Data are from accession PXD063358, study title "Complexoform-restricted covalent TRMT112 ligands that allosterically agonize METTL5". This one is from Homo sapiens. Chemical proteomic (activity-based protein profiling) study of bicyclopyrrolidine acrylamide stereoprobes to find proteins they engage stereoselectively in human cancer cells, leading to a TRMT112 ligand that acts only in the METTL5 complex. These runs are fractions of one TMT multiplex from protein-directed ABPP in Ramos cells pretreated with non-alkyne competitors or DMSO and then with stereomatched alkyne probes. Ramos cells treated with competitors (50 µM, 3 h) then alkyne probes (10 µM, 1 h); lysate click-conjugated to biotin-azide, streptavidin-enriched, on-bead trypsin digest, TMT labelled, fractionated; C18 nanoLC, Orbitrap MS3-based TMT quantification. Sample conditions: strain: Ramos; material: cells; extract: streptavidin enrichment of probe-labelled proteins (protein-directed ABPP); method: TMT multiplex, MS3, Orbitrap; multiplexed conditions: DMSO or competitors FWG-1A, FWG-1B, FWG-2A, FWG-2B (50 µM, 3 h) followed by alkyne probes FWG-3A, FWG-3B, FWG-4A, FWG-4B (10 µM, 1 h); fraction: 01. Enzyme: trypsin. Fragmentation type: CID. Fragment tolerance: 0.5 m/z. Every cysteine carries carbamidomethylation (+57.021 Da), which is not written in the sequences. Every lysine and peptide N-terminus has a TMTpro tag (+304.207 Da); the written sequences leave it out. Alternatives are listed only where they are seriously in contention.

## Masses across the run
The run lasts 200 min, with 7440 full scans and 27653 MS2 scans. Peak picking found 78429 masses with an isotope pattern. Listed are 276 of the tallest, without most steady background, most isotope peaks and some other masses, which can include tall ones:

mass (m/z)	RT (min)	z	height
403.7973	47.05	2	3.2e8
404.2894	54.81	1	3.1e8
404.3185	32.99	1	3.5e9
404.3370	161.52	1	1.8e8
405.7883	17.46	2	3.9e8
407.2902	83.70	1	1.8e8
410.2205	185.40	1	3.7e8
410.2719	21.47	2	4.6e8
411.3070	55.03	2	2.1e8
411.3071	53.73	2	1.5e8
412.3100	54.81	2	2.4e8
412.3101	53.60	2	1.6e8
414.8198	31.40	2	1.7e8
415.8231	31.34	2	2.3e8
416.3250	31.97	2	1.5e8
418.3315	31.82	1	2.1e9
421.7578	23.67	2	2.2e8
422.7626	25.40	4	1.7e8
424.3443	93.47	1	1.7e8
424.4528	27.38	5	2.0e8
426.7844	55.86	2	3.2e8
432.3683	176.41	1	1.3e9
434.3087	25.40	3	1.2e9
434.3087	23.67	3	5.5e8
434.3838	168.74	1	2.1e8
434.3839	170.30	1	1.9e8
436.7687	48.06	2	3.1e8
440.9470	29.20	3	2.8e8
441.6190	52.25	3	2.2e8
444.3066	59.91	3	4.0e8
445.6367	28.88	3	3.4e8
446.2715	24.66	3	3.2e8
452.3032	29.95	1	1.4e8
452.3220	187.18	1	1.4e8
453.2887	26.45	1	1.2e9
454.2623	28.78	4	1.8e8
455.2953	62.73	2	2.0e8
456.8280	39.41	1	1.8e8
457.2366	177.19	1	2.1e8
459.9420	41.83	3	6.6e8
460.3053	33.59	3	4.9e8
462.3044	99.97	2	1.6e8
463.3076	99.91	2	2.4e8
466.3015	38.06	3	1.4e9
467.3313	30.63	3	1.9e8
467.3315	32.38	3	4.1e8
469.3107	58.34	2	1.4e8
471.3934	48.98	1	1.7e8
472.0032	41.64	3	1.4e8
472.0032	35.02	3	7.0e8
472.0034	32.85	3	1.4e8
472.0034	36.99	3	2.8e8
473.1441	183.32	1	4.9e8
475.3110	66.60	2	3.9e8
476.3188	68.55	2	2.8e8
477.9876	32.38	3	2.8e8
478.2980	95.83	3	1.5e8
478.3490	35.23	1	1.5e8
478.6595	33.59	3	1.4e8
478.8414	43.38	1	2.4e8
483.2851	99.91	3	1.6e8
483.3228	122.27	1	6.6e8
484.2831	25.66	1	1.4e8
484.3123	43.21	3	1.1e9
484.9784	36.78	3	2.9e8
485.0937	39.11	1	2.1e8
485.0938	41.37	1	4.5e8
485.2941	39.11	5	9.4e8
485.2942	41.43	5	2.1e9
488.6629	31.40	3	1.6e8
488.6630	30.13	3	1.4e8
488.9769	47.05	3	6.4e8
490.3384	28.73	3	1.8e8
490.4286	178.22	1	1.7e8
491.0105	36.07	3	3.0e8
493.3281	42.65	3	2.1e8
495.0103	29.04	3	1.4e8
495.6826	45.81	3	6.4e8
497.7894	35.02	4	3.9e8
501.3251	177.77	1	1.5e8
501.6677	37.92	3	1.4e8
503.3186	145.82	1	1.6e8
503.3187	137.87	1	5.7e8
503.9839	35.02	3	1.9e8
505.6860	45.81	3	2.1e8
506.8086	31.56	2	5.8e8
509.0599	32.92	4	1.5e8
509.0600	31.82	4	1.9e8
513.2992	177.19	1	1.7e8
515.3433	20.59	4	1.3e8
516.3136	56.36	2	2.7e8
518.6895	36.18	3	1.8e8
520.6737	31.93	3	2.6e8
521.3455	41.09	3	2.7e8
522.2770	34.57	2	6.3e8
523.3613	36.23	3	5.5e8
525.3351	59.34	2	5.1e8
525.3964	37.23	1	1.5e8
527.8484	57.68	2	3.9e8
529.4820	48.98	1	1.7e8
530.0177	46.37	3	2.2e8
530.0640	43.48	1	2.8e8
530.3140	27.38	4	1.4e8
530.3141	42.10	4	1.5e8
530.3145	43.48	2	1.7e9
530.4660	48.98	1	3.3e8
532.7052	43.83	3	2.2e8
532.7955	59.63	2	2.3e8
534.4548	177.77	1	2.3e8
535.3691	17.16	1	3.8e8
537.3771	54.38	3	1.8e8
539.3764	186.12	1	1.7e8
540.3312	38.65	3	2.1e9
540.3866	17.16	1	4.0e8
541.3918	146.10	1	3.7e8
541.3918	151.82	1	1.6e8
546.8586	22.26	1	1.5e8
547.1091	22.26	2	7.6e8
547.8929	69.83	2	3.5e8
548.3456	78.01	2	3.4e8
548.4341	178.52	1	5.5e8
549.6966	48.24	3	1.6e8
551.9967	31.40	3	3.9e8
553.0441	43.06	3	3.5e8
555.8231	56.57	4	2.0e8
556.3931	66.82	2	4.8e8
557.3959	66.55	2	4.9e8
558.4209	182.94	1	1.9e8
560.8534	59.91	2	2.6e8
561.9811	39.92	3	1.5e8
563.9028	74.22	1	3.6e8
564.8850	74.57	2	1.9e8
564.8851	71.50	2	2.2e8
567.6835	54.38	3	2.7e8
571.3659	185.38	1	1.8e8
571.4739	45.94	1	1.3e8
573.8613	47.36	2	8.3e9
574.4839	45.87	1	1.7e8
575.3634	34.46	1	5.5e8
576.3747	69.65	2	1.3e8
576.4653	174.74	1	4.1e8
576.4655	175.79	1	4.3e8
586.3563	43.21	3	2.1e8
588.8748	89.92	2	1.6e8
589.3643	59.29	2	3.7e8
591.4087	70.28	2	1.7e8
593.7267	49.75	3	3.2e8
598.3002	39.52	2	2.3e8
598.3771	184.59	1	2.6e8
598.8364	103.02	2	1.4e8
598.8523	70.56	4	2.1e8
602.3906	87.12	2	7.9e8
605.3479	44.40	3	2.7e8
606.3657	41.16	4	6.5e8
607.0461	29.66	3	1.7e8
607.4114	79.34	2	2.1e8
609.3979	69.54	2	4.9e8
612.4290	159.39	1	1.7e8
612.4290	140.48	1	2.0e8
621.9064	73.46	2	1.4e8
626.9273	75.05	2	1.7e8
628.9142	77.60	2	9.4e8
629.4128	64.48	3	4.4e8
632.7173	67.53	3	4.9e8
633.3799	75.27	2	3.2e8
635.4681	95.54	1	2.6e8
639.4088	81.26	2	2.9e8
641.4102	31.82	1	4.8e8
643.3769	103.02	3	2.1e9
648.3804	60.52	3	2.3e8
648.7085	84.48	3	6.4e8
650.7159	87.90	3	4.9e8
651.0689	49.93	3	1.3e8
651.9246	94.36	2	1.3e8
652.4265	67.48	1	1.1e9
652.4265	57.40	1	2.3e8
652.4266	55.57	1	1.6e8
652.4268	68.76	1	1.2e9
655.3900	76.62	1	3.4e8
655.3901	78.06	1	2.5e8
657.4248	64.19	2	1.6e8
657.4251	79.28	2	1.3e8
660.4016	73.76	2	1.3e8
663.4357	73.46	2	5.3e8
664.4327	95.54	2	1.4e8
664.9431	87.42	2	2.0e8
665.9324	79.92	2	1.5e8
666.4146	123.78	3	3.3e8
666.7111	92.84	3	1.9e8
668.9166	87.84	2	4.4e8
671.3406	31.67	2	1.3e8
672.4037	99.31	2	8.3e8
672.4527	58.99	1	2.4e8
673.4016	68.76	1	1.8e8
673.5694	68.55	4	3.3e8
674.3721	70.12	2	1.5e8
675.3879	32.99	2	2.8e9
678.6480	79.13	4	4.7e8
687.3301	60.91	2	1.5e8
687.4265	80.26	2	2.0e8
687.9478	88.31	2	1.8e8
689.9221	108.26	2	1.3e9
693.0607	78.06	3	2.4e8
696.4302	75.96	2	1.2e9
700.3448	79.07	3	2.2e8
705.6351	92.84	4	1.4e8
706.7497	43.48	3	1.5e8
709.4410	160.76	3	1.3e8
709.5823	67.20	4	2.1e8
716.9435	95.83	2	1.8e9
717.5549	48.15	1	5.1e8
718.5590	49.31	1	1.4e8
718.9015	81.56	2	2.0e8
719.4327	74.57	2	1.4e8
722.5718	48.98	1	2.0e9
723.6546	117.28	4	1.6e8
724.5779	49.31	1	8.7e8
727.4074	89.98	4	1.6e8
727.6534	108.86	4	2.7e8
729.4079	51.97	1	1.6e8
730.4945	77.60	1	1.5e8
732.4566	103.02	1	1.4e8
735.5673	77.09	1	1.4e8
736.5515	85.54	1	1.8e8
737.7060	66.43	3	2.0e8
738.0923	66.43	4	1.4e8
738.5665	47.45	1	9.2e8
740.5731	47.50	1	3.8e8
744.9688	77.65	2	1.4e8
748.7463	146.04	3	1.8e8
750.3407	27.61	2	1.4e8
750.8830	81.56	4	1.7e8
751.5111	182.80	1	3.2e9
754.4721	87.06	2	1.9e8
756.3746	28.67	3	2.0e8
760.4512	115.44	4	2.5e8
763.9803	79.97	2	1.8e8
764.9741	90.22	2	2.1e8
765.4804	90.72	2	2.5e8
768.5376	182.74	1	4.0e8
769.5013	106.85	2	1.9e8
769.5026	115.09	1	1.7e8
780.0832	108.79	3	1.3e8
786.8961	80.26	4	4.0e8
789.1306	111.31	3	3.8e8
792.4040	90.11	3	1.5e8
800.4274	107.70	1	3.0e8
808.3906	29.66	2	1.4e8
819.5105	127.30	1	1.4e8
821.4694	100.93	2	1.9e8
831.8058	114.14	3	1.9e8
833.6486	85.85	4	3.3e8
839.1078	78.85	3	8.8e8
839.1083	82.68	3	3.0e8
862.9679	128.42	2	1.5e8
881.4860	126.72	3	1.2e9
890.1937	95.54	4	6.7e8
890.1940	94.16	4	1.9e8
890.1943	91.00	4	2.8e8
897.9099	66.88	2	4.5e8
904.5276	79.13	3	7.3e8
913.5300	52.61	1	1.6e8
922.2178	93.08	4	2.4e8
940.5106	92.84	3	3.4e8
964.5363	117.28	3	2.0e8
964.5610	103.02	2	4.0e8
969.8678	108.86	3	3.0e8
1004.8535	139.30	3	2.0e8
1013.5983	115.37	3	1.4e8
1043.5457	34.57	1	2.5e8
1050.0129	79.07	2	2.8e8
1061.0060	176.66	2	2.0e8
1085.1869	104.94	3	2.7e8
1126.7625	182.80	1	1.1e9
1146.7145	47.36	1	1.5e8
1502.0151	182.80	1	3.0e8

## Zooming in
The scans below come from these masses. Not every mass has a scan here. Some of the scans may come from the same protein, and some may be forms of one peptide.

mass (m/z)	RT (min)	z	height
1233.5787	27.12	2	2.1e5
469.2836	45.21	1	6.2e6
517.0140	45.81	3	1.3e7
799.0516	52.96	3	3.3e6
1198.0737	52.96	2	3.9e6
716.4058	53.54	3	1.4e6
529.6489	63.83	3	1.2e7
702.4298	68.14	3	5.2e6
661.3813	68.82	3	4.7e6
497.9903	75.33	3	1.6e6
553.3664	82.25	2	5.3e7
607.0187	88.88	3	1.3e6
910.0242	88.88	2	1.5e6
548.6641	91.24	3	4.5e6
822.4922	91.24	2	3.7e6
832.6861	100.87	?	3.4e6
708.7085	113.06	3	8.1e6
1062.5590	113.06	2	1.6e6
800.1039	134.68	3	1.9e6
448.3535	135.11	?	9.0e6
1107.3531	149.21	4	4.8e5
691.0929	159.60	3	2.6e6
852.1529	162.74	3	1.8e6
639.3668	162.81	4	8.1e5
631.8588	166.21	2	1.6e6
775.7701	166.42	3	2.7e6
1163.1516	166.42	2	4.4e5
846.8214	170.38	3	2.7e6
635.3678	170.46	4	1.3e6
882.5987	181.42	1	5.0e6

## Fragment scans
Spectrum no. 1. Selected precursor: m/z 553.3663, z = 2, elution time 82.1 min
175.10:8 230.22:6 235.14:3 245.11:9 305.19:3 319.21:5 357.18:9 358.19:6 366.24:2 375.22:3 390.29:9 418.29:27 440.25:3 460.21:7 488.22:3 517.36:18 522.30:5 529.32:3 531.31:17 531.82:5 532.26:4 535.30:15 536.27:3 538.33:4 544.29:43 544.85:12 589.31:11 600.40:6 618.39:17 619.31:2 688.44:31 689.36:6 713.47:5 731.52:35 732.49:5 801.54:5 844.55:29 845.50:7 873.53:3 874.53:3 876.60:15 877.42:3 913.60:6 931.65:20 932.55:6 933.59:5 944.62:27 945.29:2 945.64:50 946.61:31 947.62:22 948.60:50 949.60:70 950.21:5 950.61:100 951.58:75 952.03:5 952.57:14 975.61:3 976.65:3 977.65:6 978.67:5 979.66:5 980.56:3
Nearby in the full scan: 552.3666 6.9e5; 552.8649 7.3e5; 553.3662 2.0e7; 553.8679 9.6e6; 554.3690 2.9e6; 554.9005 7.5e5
Peptide call: LVTLISR, 75% or LVTLLSR, 20%
I/L variants: identical fragment masses.
Labelled peaks (top candidate): 175.10: y1, 375.22: y3, 488.22: y4, 589.31: y5, 688.44: y6, 418.29: b1, 517.36: b2, 618.39: b3, 731.52: b4, 844.55: b5, 931.65: b6, 245.11: y2-NH3, 357.18: y3-H2O, 600.40: b3-H2O, 713.47: b4-H2O, 913.60: b6-H2O, 390.29: a1, 544.29: precursor-H2O++, 619.31: b3 isotope, 689.36: y6 isotope, 732.49: b4 isotope, 845.50: b5 isotope, 932.55: b6 isotope

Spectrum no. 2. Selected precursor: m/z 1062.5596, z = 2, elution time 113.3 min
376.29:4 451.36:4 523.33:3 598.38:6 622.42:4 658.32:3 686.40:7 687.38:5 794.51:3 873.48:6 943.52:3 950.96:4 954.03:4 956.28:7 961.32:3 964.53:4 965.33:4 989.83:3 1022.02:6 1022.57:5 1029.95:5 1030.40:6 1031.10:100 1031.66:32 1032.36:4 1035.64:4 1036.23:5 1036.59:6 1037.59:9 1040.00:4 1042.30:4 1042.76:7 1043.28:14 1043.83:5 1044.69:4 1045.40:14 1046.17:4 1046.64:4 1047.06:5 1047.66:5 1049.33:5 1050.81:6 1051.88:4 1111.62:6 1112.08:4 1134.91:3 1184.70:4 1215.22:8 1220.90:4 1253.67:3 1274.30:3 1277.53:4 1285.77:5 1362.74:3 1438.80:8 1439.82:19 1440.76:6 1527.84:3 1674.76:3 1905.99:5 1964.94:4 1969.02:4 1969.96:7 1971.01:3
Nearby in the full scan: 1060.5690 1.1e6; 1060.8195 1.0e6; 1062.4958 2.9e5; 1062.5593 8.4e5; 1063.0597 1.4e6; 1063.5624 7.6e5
Peptide call: AM(+15.99)YPGTFYFQFK, 90%
Labelled peaks: 451.36: y1, 598.38: y2, 873.48: y4, 1036.59: y5, 1438.80: y9, 376.29: b1, 523.33: b2, 686.40: b3, 658.32: a3

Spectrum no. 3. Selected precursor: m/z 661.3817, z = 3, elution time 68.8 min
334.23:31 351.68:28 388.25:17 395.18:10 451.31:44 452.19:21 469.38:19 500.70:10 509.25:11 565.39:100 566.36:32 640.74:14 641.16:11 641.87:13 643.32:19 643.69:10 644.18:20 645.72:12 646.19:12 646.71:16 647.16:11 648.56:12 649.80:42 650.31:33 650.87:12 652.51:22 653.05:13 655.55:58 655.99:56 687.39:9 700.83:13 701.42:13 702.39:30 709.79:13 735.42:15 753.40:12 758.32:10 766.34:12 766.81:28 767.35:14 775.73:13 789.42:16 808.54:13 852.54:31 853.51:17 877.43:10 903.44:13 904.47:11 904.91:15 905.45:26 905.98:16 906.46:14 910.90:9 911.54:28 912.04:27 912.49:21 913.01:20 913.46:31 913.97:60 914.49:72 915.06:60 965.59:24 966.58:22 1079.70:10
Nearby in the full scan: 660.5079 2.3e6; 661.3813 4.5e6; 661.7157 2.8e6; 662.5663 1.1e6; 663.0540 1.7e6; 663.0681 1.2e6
Peptide call: TLFSVINNSHNK, 99%
Labelled peaks: 451.31: y1, 565.39: y2, 702.39: y3, 351.68: y3++, 789.42: y4, 395.18: y4++, 903.44: y5, 509.25: y6++, 753.40: b4, 852.54: b5, 965.59: b6, 1079.70: b7, 766.34: b11++, 735.42: b4-H2O, 655.55: precursor-H2O+++, 566.36: y2 isotope, 853.51: b5 isotope

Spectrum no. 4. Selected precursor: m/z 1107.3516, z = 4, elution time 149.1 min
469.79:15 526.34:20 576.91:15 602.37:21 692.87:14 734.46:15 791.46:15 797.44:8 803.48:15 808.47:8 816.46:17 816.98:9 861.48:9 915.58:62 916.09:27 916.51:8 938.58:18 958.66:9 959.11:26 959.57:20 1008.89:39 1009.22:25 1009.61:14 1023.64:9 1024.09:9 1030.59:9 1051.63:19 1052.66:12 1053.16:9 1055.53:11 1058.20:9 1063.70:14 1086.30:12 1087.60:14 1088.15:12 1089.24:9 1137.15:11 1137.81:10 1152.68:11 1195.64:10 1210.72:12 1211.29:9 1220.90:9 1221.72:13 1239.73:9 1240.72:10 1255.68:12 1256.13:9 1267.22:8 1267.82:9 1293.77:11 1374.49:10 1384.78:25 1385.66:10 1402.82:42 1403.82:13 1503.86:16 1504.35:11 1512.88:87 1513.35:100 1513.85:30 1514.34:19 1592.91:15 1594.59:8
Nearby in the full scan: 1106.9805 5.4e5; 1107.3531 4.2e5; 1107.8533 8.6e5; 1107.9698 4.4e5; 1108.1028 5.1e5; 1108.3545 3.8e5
Peptide call: TATVNFITSYPGSSYIFVQESPTPQIKPEYLALR, 99%
Labelled peaks: 861.48: y7, 1293.77: y8, 915.58: y13++, 959.11: y14++, 1087.60: y16++, 1137.15: y17++, 1210.72: y18++, 1267.22: y19++, 1512.88: y24++, 1008.89: y24+++, 1594.59: y25++, 791.46: b5, 938.58: b6, 1051.63: b7, 1152.68: b8, 1239.73: b9, 1402.82: b10, 1255.68: b20++, 1221.72: b9-H2O, 1384.78: b10-H2O, 1023.64: y15++ or a7, 1052.66: b7 isotope, 1385.66: b10-H2O isotope, 1403.82: b10 isotope

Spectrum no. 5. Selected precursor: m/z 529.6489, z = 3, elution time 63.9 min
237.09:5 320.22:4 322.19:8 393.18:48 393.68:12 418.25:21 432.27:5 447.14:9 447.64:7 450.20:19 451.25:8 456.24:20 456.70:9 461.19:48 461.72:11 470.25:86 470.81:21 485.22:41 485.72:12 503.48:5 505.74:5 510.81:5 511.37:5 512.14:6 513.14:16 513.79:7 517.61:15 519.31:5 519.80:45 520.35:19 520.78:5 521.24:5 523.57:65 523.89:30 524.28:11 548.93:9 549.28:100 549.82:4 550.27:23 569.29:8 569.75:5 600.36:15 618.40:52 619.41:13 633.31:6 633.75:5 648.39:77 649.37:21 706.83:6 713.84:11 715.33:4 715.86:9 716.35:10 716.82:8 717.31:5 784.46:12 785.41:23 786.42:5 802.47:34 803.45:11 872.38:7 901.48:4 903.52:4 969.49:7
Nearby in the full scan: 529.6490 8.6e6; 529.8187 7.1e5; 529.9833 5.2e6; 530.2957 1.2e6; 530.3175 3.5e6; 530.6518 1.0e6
Peptide call: LLSPSHVVQFR, 99%
Labelled peaks: 322.19: y2, 450.20: y3, 549.28: y4, 648.39: y5, 785.41: y6, 393.18: y6++, 872.38: y7, 969.49: y8, 485.22: y8++, 418.25: b1, 618.40: b3, 715.33: b4, 802.47: b5, 470.25: b6++, 519.80: b7++, 569.29: b8++, 633.31: b9++, 706.83: b10++, 432.27: y3-H2O, 600.36: b3-H2O, 784.46: b5-H2O, 510.81: b7-H2O++, 523.57: precursor-H2O+++, 619.41: b3 isotope, 649.37: y5 isotope, 786.42: y6 isotope, 803.45: b5 isotope

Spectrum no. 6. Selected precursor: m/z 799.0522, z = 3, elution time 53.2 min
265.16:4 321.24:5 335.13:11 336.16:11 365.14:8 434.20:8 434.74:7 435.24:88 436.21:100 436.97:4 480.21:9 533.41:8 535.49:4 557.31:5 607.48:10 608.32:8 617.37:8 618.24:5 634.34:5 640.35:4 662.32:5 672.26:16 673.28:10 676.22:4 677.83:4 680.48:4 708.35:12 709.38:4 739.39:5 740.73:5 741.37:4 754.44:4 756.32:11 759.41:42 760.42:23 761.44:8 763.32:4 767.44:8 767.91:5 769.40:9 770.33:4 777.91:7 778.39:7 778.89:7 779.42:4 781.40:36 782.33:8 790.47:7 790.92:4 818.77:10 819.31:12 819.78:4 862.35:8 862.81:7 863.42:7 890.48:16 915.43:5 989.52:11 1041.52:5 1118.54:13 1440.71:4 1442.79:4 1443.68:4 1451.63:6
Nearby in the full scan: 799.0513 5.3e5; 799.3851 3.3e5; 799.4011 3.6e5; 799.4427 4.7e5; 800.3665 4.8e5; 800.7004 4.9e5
Peptide call: SIEGTADDEEEGVSPDTAIR, 90%
Labelled peaks: 672.26: y6, 759.41: y7, 915.43: y9, 634.34: b3, 676.22: b10++, 769.40: b12++, 819.31: b13++, 862.35: b14++, 557.31: y5-H2O, 760.42: y7 isotope

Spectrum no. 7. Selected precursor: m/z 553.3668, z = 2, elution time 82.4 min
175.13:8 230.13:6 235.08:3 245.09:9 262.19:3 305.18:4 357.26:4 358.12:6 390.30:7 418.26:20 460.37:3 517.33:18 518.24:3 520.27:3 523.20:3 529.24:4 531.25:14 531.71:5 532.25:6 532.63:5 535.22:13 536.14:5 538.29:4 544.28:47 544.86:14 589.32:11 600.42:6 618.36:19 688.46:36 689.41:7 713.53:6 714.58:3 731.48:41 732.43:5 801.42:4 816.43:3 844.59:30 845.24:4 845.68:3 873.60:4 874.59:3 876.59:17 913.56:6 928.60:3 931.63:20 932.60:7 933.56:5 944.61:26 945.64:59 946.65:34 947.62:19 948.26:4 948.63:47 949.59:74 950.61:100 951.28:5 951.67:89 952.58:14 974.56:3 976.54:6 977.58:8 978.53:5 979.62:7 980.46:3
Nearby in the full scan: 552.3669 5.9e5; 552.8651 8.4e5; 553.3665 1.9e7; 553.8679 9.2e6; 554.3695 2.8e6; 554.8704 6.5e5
Peptide call: LVTLISR, 75% or LVTLLSR, 20%
I/L variants: identical fragment masses.
Labelled peaks (top candidate): 175.13: y1, 262.19: y2, 589.32: y5, 688.46: y6, 418.26: b1, 517.33: b2, 618.36: b3, 731.48: b4, 844.59: b5, 931.63: b6, 245.09: y2-NH3, 357.26: y3-H2O, 358.12: y3-NH3, 600.42: b3-H2O, 713.53: b4-H2O, 913.56: b6-H2O, 390.30: a1, 544.28: precursor-H2O++, 518.24: b2 isotope, 689.41: y6 isotope, 714.58: b4-H2O isotope, 732.43: b4 isotope, 932.60: b6 isotope

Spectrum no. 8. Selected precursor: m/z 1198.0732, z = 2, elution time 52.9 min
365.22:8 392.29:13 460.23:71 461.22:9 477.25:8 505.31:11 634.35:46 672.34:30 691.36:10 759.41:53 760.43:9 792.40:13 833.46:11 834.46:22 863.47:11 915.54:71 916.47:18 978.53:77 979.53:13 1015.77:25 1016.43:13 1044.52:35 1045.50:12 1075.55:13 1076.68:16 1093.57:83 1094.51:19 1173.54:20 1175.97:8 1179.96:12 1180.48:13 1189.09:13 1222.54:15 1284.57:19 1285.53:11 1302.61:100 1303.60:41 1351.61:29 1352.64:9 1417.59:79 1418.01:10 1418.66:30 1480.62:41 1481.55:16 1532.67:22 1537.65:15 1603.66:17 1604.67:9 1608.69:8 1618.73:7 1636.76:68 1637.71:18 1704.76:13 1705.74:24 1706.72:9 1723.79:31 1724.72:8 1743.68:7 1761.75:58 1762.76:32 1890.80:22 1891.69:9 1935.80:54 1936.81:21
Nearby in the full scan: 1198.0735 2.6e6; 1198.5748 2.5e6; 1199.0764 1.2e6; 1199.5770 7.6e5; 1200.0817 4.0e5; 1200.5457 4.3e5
Same neutral mass as scan 6, in a different charge state and at about the same time. Shared peaks include scan 6's b3, y6, y7 and y9.
Peptide call: SIEGTADDEEEGVSPDTAIR, 99%
Labelled peaks: 460.23: y4, 672.34: y6, 759.41: y7, 915.54: y9, 1044.52: y10, 1173.54: y11, 1302.61: y12, 1417.59: y13, 1532.67: y14, 1603.66: y15, 1704.76: y16, 1761.75: y17, 1890.80: y18, 392.29: b1, 505.31: b2, 634.35: b3, 691.36: b4, 792.40: b5, 863.47: b6, 978.53: b7, 1093.57: b8, 1222.54: b9, 1351.61: b10, 1480.62: b11, 1537.65: b12, 1636.76: b13, 1723.79: b14, 1935.80: b16, 1284.57: y12-H2O, 1743.68: y17-H2O, 1075.55: b8-H2O, 1618.73: b13-H2O, 1705.74: b14-H2O, 477.25: a2, 1608.69: a13, 1189.09: precursor-H2O++, 461.22: y4 isotope, 760.43: y7 isotope, 916.47: y9 isotope, 979.53: b7 isotope, 1045.50: y10 isotope, 1094.51: b8 isotope, 1285.53: y12-H2O isotope, 1303.60: y12 isotope, 1352.64: b10 isotope, 1481.55: b11 isotope, 1604.67: y15 isotope, 1637.71: b13 isotope, 1706.72: b14-H2O isotope, 1724.72: b14 isotope, 1762.76: y17 isotope, 1891.69: y18 isotope, 1936.81: b16 isotope

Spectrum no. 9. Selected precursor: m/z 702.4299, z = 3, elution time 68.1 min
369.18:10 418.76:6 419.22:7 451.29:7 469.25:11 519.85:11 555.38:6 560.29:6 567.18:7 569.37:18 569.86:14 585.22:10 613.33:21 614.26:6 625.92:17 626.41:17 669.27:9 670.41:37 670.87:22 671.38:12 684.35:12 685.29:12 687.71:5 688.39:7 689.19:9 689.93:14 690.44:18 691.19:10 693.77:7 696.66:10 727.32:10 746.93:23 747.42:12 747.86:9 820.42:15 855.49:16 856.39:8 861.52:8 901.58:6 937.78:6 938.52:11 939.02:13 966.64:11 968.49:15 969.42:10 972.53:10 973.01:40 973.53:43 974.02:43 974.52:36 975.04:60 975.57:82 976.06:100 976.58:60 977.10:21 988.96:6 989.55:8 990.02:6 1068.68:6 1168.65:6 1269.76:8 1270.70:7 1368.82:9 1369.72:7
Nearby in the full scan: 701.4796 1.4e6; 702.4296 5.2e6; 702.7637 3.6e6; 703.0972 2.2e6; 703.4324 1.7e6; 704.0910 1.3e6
Peptide call: KVTTVIQNPMPIR, 99%
Labelled peaks: 613.33: y5, 727.32: y6, 855.49: y7, 968.49: y8, 1168.65: y10, 585.22: y10++, 1269.76: y11, 1368.82: y12, 685.29: y12++, 369.18: b1++, 418.76: b2++, 937.78: b3, 469.25: b3++, 519.85: b4++, 569.37: b5++, 625.92: b6++, 690.44: b7++, 746.93: b8++, 696.66: precursor-H2O+++, 614.26: y5 isotope, 856.39: y7 isotope, 969.42: y8 isotope, 1270.70: y11 isotope, 1369.72: y12 isotope

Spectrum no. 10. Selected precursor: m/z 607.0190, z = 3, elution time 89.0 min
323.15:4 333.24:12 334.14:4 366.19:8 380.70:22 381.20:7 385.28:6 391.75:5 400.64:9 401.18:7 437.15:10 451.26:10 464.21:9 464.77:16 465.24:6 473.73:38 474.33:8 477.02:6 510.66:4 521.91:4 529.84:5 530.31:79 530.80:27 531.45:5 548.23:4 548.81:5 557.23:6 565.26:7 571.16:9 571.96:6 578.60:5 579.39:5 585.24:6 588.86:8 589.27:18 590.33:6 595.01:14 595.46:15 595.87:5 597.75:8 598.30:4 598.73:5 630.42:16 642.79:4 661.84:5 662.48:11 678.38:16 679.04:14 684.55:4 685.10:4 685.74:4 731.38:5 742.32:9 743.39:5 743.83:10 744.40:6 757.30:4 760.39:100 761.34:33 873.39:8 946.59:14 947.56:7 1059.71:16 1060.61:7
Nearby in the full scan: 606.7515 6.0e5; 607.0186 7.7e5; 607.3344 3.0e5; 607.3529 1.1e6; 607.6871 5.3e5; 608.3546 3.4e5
Peptide call: LLVTSQLPQAMGTR, 99%
Labelled peaks: 333.24: y3, 464.21: y4, 760.39: y7, 380.70: y7++, 873.39: y8, 437.15: y8++, 595.46: y11++, 630.42: b3, 946.59: b6, 473.73: b6++, 1059.71: b7, 530.31: b7++, 678.38: b10++, 743.83: b11++, 761.34: y7 isotope, 947.56: b6 isotope, 1060.61: b7 isotope

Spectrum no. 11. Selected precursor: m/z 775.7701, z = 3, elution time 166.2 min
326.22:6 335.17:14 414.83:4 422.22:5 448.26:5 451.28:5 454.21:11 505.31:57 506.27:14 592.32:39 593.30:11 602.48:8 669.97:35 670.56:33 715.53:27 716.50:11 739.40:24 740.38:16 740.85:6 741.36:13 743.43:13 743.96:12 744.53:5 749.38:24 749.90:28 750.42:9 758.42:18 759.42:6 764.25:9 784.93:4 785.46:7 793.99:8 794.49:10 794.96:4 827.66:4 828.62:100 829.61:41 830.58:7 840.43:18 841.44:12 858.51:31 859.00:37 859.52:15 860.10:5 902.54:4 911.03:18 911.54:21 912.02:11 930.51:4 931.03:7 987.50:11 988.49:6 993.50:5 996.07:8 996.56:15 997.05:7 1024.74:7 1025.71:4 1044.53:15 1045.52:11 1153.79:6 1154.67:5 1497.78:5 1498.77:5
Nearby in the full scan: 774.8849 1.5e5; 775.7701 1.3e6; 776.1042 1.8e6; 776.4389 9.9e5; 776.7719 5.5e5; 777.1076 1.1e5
Peptide call: ALLLLPVEQGFTFSGICR, 99%
Labelled peaks: 335.17: y2, 448.26: y3, 505.31: y4, 592.32: y5, 739.40: y6, 840.43: y7, 987.50: y8, 1044.53: y9, 1497.78: y13, 749.38: y13++, 602.48: b3, 715.53: b4, 828.62: b5, 414.83: b5++, 1024.74: b7, 1153.79: b8, 669.97: b10++, 743.43: b11++, 793.99: b12++, 911.03: b14++, 996.56: b16++, 784.93: b12-H2O++, 859.00: b13-H2O++, 930.51: b15-H2O++, 506.27: y4 isotope, 593.30: y5 isotope, 716.50: b4 isotope, 829.61: b5 isotope, 841.44: y7 isotope, 988.49: y8 isotope, 1025.71: b7 isotope, 1045.52: y9 isotope, 1154.67: b8 isotope, 1498.77: y13 isotope

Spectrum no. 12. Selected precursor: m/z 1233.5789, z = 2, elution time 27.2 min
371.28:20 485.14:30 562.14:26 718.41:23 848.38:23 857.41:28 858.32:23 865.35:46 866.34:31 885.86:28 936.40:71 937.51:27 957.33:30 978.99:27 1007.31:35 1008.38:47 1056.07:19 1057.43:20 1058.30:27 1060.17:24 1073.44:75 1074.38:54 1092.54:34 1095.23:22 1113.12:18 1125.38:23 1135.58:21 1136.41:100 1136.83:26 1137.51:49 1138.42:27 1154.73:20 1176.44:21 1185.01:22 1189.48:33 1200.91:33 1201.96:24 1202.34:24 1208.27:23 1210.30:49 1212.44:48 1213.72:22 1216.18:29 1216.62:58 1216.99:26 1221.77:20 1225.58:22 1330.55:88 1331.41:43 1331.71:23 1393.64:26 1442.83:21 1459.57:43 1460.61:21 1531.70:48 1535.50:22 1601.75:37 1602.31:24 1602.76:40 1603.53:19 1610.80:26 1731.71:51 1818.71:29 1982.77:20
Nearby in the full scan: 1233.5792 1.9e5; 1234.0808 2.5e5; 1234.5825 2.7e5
Peptide call: EQSSEAAETGVSENEENPVR, 99%
Labelled peaks: 371.28: y3, 485.14: y4, 857.41: y7, 1073.44: y9, 1330.55: y12, 1459.57: y13, 1601.75: y15, 562.14: b2, 865.35: b5, 936.40: b6, 1007.31: b7, 1136.41: b8, 1393.64: b11, 1212.44: y11-NH3, 718.41: b4-H2O, 848.38: b5-NH3, 866.34: b5 isotope, 937.51: b6 isotope, 1074.38: y9 isotope, 1331.41: y12 isotope, 1460.61: y13 isotope

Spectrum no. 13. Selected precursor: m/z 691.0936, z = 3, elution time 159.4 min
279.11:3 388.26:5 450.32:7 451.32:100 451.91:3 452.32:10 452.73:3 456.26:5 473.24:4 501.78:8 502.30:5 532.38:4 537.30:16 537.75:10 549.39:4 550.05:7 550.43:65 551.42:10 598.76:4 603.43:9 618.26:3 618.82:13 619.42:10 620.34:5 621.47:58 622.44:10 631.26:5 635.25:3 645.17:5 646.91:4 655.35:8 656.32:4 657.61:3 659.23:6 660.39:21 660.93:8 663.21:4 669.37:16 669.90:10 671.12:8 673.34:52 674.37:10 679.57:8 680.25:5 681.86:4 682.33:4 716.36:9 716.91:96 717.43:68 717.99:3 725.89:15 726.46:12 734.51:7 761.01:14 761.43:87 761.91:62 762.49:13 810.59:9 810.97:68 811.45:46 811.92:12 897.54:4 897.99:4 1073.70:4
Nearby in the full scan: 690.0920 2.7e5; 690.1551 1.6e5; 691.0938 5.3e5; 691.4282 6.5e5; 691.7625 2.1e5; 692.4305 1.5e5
Peptide call: IDISAVVAYTIAVK, 90%
Labelled peaks: 451.32: y1, 550.43: y2, 621.47: y3, 734.51: y4, 1073.70: b8, 537.30: b8++, 618.82: b9++, 669.37: b10++, 725.89: b11++, 761.43: b12++, 810.97: b13++, 532.38: y2-H2O, 603.43: y3-H2O, 660.39: b10-H2O++, 716.91: b11-H2O++, 551.42: y2 isotope, 622.44: y3 isotope

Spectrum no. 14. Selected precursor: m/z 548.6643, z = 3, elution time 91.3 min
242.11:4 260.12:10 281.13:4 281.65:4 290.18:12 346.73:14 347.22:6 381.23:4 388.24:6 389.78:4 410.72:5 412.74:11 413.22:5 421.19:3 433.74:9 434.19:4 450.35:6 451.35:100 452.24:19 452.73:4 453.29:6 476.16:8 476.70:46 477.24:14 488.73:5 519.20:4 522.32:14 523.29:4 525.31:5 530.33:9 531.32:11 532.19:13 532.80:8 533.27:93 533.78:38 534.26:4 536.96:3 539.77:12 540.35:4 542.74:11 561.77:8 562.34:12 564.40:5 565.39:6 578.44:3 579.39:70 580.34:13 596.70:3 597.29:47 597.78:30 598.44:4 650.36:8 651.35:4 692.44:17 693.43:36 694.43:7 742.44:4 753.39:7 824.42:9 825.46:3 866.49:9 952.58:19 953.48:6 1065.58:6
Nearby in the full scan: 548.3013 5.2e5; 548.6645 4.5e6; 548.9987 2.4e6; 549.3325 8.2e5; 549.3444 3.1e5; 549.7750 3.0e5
Peptide call: FLQMQLQK, 99%
Labelled peaks: 451.35: y1, 579.39: y2, 290.18: y2++, 692.44: y3, 346.73: y3++, 410.72: y4++, 476.16: y5++, 540.35: y6++, 565.39: b2, 693.43: b3, 824.42: b4, 412.74: b4++, 952.58: b5, 477.24: b5++, 1065.58: b6, 533.27: b6++, 597.78: b7++, 562.34: y2-NH3, 542.74: precursor-H2O+++, 580.34: y2 isotope, 694.43: b3 isotope, 825.46: b4 isotope, 953.48: b5 isotope

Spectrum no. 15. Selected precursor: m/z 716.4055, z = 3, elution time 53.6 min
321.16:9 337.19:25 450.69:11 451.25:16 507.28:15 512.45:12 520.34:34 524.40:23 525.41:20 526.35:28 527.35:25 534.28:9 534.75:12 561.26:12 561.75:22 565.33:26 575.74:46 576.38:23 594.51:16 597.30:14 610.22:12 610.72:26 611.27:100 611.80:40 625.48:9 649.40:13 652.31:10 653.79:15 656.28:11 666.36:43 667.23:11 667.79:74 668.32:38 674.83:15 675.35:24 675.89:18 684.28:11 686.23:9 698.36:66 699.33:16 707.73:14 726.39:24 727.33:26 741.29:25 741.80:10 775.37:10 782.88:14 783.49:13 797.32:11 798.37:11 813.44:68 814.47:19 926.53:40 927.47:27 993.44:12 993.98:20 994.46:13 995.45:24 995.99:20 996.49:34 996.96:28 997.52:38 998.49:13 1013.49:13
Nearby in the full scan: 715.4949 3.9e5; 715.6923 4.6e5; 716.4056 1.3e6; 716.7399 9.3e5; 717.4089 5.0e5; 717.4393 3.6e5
Peptide call: QAVHCIHAIFTNK, 99%
Labelled peaks: 451.25: y1, 565.33: y2, 666.36: y3, 813.44: y4, 926.53: y5, 997.52: y6, 450.69: b5++, 1013.49: b6, 507.28: b6++, 575.74: b7++, 611.27: b8++, 667.79: b9++, 741.29: b10++, 649.40: y3-NH3, 667.23: y3 isotope, 814.47: y4 isotope, 927.47: y5 isotope, 998.49: y6 isotope

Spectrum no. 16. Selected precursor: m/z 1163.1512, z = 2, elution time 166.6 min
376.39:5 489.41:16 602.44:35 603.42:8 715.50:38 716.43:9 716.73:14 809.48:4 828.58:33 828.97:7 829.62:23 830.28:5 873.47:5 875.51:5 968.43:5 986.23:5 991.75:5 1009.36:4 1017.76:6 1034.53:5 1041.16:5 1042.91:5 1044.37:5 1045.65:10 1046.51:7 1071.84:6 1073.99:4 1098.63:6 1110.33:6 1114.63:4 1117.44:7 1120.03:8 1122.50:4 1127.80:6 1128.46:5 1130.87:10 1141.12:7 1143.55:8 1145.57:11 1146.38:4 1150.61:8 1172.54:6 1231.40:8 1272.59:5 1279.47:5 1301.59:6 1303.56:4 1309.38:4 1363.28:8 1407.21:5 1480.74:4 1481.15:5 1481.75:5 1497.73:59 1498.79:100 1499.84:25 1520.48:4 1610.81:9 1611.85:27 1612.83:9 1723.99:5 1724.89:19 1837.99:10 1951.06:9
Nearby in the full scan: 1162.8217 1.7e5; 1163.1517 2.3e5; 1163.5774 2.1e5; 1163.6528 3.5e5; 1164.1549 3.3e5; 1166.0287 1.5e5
The same neutral mass as scan 11, at another charge and at about the same time. The peaks in common include that scan's b3, b4, b5, y9 and y13.
Peptide call: ALLLLPVEQGFTFSGICR, 90%
Labelled peaks: 1044.37: y9, 1172.54: y10, 1301.59: y11, 1497.73: y13, 1610.81: y14, 1723.99: y15, 376.39: b1, 489.41: b2, 602.44: b3, 715.50: b4, 828.58: b5, 1480.74: y13-NH3, 603.42: b3 isotope, 716.43: b4 isotope

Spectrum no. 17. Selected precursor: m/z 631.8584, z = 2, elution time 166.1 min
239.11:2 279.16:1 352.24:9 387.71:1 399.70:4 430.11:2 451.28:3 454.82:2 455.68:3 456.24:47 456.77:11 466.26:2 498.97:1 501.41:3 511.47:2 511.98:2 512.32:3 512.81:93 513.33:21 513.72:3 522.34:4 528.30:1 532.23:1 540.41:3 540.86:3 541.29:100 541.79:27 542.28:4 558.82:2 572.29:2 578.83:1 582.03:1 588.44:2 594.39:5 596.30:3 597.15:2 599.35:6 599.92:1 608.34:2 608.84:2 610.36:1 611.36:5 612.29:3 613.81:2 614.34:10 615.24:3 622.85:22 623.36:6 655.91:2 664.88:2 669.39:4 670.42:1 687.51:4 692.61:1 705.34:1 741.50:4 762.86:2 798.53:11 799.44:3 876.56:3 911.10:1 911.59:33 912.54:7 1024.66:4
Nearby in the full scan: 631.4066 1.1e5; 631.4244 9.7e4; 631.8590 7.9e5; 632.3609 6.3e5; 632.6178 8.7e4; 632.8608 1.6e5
Peptide call: AAFFGLLGY, 99%
Labelled peaks: 239.11: y2, 352.24: y3, 522.34: y5, 669.39: y6, 594.39: b3, 741.50: b4, 798.53: b5, 911.59: b6, 1024.66: b7, 622.85: precursor-H2O++, 670.42: y6 isotope, 799.44: b5 isotope, 912.54: b6 isotope

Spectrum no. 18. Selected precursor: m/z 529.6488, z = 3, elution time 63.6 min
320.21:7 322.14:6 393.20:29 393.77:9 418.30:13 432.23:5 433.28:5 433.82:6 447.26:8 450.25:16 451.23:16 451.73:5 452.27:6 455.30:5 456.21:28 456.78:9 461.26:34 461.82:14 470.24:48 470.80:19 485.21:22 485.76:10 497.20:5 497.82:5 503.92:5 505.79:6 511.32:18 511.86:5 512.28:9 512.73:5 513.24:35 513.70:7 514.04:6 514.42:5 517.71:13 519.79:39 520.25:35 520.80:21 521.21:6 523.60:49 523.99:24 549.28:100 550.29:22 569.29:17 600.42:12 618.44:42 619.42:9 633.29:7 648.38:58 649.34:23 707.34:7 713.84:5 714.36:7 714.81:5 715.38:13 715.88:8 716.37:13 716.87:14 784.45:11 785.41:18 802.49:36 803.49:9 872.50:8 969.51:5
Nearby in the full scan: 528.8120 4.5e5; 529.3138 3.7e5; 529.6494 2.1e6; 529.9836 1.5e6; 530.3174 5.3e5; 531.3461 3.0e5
Same precursor as scan 5 and at about the same time. Shared peaks include scan 5's y2, y3, y4, y5, y6, y7, y8 and y8++.
Peptide call: LLSPSHVVQFR, 99%
Labelled peaks: 322.14: y2, 450.25: y3, 549.28: y4, 648.38: y5, 785.41: y6, 872.50: y7, 969.51: y8, 485.21: y8++, 418.30: b1, 618.44: b3, 715.38: b4, 802.49: b5, 470.24: b6++, 519.79: b7++, 569.29: b8++, 633.29: b9++, 432.23: y3-H2O, 433.28: y3-NH3, 600.42: b3-H2O, 784.45: b5-H2O, 461.26: b6-H2O++, 523.60: precursor-H2O+++, 550.29: y4 isotope, 619.42: b3 isotope, 649.34: y5 isotope, 803.49: b5 isotope

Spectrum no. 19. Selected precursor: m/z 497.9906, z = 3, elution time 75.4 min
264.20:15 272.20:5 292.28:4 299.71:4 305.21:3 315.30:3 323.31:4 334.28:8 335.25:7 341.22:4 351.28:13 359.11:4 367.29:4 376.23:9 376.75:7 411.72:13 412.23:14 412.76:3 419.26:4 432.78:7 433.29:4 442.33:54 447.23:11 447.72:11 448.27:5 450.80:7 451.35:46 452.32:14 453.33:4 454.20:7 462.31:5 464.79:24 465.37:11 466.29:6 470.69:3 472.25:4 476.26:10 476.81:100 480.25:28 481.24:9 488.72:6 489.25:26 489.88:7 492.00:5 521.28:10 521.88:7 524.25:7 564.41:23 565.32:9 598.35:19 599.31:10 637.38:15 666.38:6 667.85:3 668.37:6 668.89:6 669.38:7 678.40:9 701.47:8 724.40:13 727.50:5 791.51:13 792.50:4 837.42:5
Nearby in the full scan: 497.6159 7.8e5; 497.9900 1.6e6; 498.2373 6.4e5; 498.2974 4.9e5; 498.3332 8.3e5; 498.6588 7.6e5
Peptide call: LM(+15.99)LLHIK, 95%
Labelled peaks: 451.35: y1, 564.41: y2, 701.47: y3, 351.28: y3++, 678.40: b3, 791.51: b4, 521.28: b6++, 464.79: b5++ or y5++, 452.32: y1 isotope, 792.50: b4 isotope

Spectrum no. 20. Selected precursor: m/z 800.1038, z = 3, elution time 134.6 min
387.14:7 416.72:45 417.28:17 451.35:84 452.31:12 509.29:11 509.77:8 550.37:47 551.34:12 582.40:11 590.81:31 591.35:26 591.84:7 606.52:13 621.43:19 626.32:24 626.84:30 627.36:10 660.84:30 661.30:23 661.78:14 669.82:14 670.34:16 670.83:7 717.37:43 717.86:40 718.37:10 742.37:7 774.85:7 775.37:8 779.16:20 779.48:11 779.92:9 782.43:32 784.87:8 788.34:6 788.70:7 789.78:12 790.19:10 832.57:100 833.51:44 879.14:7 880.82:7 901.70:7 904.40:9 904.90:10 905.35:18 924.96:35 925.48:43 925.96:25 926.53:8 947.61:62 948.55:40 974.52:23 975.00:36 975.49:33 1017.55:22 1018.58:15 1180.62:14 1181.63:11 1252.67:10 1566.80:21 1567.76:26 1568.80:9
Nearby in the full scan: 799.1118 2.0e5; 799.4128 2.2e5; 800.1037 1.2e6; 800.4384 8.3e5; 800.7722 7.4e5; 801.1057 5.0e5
Peptide call: CLYYLYASLDPNAVK, 99%
Labelled peaks: 451.35: y1, 550.37: y2, 621.43: y3, 832.57: y5, 416.72: y5++, 947.61: y6, 904.40: b4, 1017.55: b5, 509.29: b5++, 1180.62: b6, 590.81: b6++, 626.32: b7++, 670.34: b8++, 1566.80: b10, 924.96: b13++, 974.52: b14++, 660.84: b8-H2O++, 774.85: b10-H2O++, 452.31: y1 isotope, 551.34: y2 isotope, 833.51: y5 isotope, 948.55: y6 isotope, 1018.58: b5 isotope, 1181.63: b6 isotope

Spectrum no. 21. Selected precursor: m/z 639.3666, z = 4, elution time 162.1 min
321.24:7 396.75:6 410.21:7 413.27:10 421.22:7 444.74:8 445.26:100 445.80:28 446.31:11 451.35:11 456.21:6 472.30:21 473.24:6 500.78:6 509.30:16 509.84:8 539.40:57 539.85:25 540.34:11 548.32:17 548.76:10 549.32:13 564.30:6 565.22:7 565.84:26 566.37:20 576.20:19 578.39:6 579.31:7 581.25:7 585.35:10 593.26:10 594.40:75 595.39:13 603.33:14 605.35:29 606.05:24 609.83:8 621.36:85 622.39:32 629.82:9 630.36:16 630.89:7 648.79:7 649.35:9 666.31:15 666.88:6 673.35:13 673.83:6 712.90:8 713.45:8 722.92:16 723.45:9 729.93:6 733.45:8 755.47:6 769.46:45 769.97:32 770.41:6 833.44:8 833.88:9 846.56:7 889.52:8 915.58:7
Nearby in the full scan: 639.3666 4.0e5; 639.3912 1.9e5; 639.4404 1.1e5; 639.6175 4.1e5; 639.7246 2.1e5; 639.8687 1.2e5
Peptide call: DLSILSYLSQLQPPM(+15.99)PK, 99%
Labelled peaks: 451.35: y1, 548.32: y2, 396.75: y4++, 889.52: y5, 445.26: y5++, 509.30: y6++, 565.84: y7++, 630.36: y8++, 673.35: y9++, 729.93: y10++, 733.45: b4, 846.56: b5, 605.35: b8++, 649.35: b9++, 712.90: b10++, 769.46: b11++, 833.44: b12++, 915.58: b6-H2O

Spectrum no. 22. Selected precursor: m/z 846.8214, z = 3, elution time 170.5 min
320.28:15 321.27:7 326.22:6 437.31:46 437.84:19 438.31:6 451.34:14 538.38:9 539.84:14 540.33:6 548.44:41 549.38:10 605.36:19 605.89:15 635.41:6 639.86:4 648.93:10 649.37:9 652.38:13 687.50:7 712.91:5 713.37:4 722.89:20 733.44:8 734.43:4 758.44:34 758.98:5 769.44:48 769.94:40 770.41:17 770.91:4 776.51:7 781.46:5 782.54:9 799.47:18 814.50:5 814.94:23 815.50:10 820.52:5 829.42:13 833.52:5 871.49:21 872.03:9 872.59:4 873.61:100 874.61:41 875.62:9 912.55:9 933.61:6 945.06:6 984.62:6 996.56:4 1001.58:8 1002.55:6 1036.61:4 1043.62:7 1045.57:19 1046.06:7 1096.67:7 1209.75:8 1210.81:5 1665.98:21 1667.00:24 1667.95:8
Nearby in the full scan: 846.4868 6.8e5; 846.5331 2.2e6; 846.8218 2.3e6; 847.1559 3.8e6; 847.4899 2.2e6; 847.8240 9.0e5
Against scan 21, this peptide measures about 15.99 Da lighter. Shared peaks include that scan's b4, b8++, b9++, b11++, b12++, y1 and y2. Moved by the same mass, divided by the ion's charge: scan 21's y5 to 873.61, y5++ to 437.31.
Peptide call: DLSILSYLSQLQPPMPK, 99%
Labelled peaks: 451.34: y1, 548.44: y2, 776.51: y4, 873.61: y5, 437.31: y5++, 1001.58: y6, 733.44: b4, 933.61: b6, 1209.75: b8, 605.36: b8++, 648.93: b9++, 769.44: b11++, 1665.98: b12, 833.52: b12++, 758.44: y4-H2O, 984.62: y6-NH3, 639.86: b9-H2O++, 549.38: y2 isotope, 734.43: b4 isotope, 874.61: y5 isotope, 1002.55: y6 isotope, 1210.81: b8 isotope, 1667.00: b12 isotope

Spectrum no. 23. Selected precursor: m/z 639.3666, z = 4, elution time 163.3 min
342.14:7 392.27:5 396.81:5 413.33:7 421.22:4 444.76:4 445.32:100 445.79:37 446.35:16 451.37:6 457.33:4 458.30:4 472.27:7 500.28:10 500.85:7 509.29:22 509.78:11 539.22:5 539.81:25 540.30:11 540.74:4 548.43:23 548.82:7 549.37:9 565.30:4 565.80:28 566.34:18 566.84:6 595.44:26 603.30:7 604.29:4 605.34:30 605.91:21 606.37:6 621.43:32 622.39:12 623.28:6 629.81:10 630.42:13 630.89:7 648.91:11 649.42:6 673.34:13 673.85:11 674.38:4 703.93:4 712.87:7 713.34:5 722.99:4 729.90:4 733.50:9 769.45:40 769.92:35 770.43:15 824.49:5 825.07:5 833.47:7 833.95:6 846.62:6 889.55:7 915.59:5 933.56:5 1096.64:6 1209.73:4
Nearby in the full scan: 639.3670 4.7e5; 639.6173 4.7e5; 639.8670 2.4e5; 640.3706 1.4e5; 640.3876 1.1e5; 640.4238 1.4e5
The same precursor as scan 21. Shared peaks include that scan's y1, y2, y5, y5++, y6++, y7++, y9++ and y10++.
Peptide call: DLSILSYLSQLQPPM(+15.99)PK, 99%
Labelled peaks: 451.37: y1, 548.43: y2, 889.55: y5, 445.32: y5++, 509.29: y6++, 565.80: y7++, 629.81: y8++, 673.34: y9++, 729.90: y10++, 733.50: b4, 846.62: b5, 933.56: b6, 1096.64: b7, 1209.73: b8, 605.34: b8++, 648.91: b9++, 712.87: b10++, 769.45: b11++, 833.47: b12++, 915.59: b6-H2O, 392.27: a1

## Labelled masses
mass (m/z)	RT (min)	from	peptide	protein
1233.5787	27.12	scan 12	EQSSEAAETGVSENEENPVR	PDS5A
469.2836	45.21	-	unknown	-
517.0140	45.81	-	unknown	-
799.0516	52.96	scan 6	SIEGTADDEEEGVSPDTAIR	PDS5A
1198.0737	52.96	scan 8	SIEGTADDEEEGVSPDTAIR	PDS5A
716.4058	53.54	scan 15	QAVHCIHAIFTNK	PDS5A
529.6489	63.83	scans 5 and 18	LLSPSHVVQFR	NOL9
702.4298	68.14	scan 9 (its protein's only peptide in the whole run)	KVTTVIQNPMPIR	CD22 (rests on one peptide)
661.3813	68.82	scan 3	TLFSVINNSHNK	PDS5A
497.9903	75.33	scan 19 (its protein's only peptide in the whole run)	LM(+15.99)LLHIK	AGPAT1 (rests on one peptide)
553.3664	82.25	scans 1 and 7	LVTLISR (I or L uncertain)	KEAP1 (or a close relative)
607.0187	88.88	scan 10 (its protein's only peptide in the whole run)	LLVTSQLPQAMGTR	TMEM268 (rests on one peptide)
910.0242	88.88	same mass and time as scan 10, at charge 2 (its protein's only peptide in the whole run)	LLVTSQLPQAMGTR	TMEM268 (rests on one peptide)
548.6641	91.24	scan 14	FLQMQLQK	KEAP1
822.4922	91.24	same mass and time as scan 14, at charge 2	FLQMQLQK	KEAP1
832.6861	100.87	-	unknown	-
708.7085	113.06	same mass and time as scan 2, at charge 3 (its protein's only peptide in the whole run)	AM(+15.99)YPGTFYFQFK	APOBEC3C (rests on one peptide)
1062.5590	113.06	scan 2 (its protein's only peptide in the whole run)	AM(+15.99)YPGTFYFQFK	APOBEC3C (rests on one peptide)
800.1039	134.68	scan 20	CLYYLYASLDPNAVK	PDS5A
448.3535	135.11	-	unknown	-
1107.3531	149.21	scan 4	TATVNFITSYPGSSYIFVQESPTPQIKPEYLALR	NOL9
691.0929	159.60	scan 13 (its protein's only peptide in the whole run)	IDISAVVAYTIAVK	SUPT16H (rests on one peptide)
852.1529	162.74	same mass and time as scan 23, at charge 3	DLSILSYLSQLQPPM(+15.99)PK	NOL9
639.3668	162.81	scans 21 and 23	DLSILSYLSQLQPPM(+15.99)PK	NOL9
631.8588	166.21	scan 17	AAFFGLLGY	TRABD
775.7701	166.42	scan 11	ALLLLPVEQGFTFSGICR	NOL9
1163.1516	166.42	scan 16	ALLLLPVEQGFTFSGICR	NOL9
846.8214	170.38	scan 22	DLSILSYLSQLQPPMPK	NOL9
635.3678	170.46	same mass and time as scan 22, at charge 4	DLSILSYLSQLQPPMPK	NOL9
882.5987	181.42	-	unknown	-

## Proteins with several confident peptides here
- Scans 1, 7 and 14: 2 peptides of Kelch-like ECH-associated protein 1 (KEAP1, Q14145). These scans cover residues 228-234 and 280-287 of its 624 residues. 1 of the peptides could also come from a close relative.
- Scans 3, 6, 8, 12, 15 and 20: 5 peptides of Sister chromatid cohesion protein PDS5 homolog A (PDS5A, Q29RF7). These scans cover residues 170-181, 486-500, 638-657, 738-750 and 1184-1203 of its 1337 residues.
- Scans 4, 5, 11, 16, 18, 21, 22 and 23: 4 peptides of Polynucleotide 5'-hydroxyl-kinase NOL9 (NOL9, Q5SY16). These scans cover residues 124-141, 229-262, 425-435 and 521-537 of its 702 residues.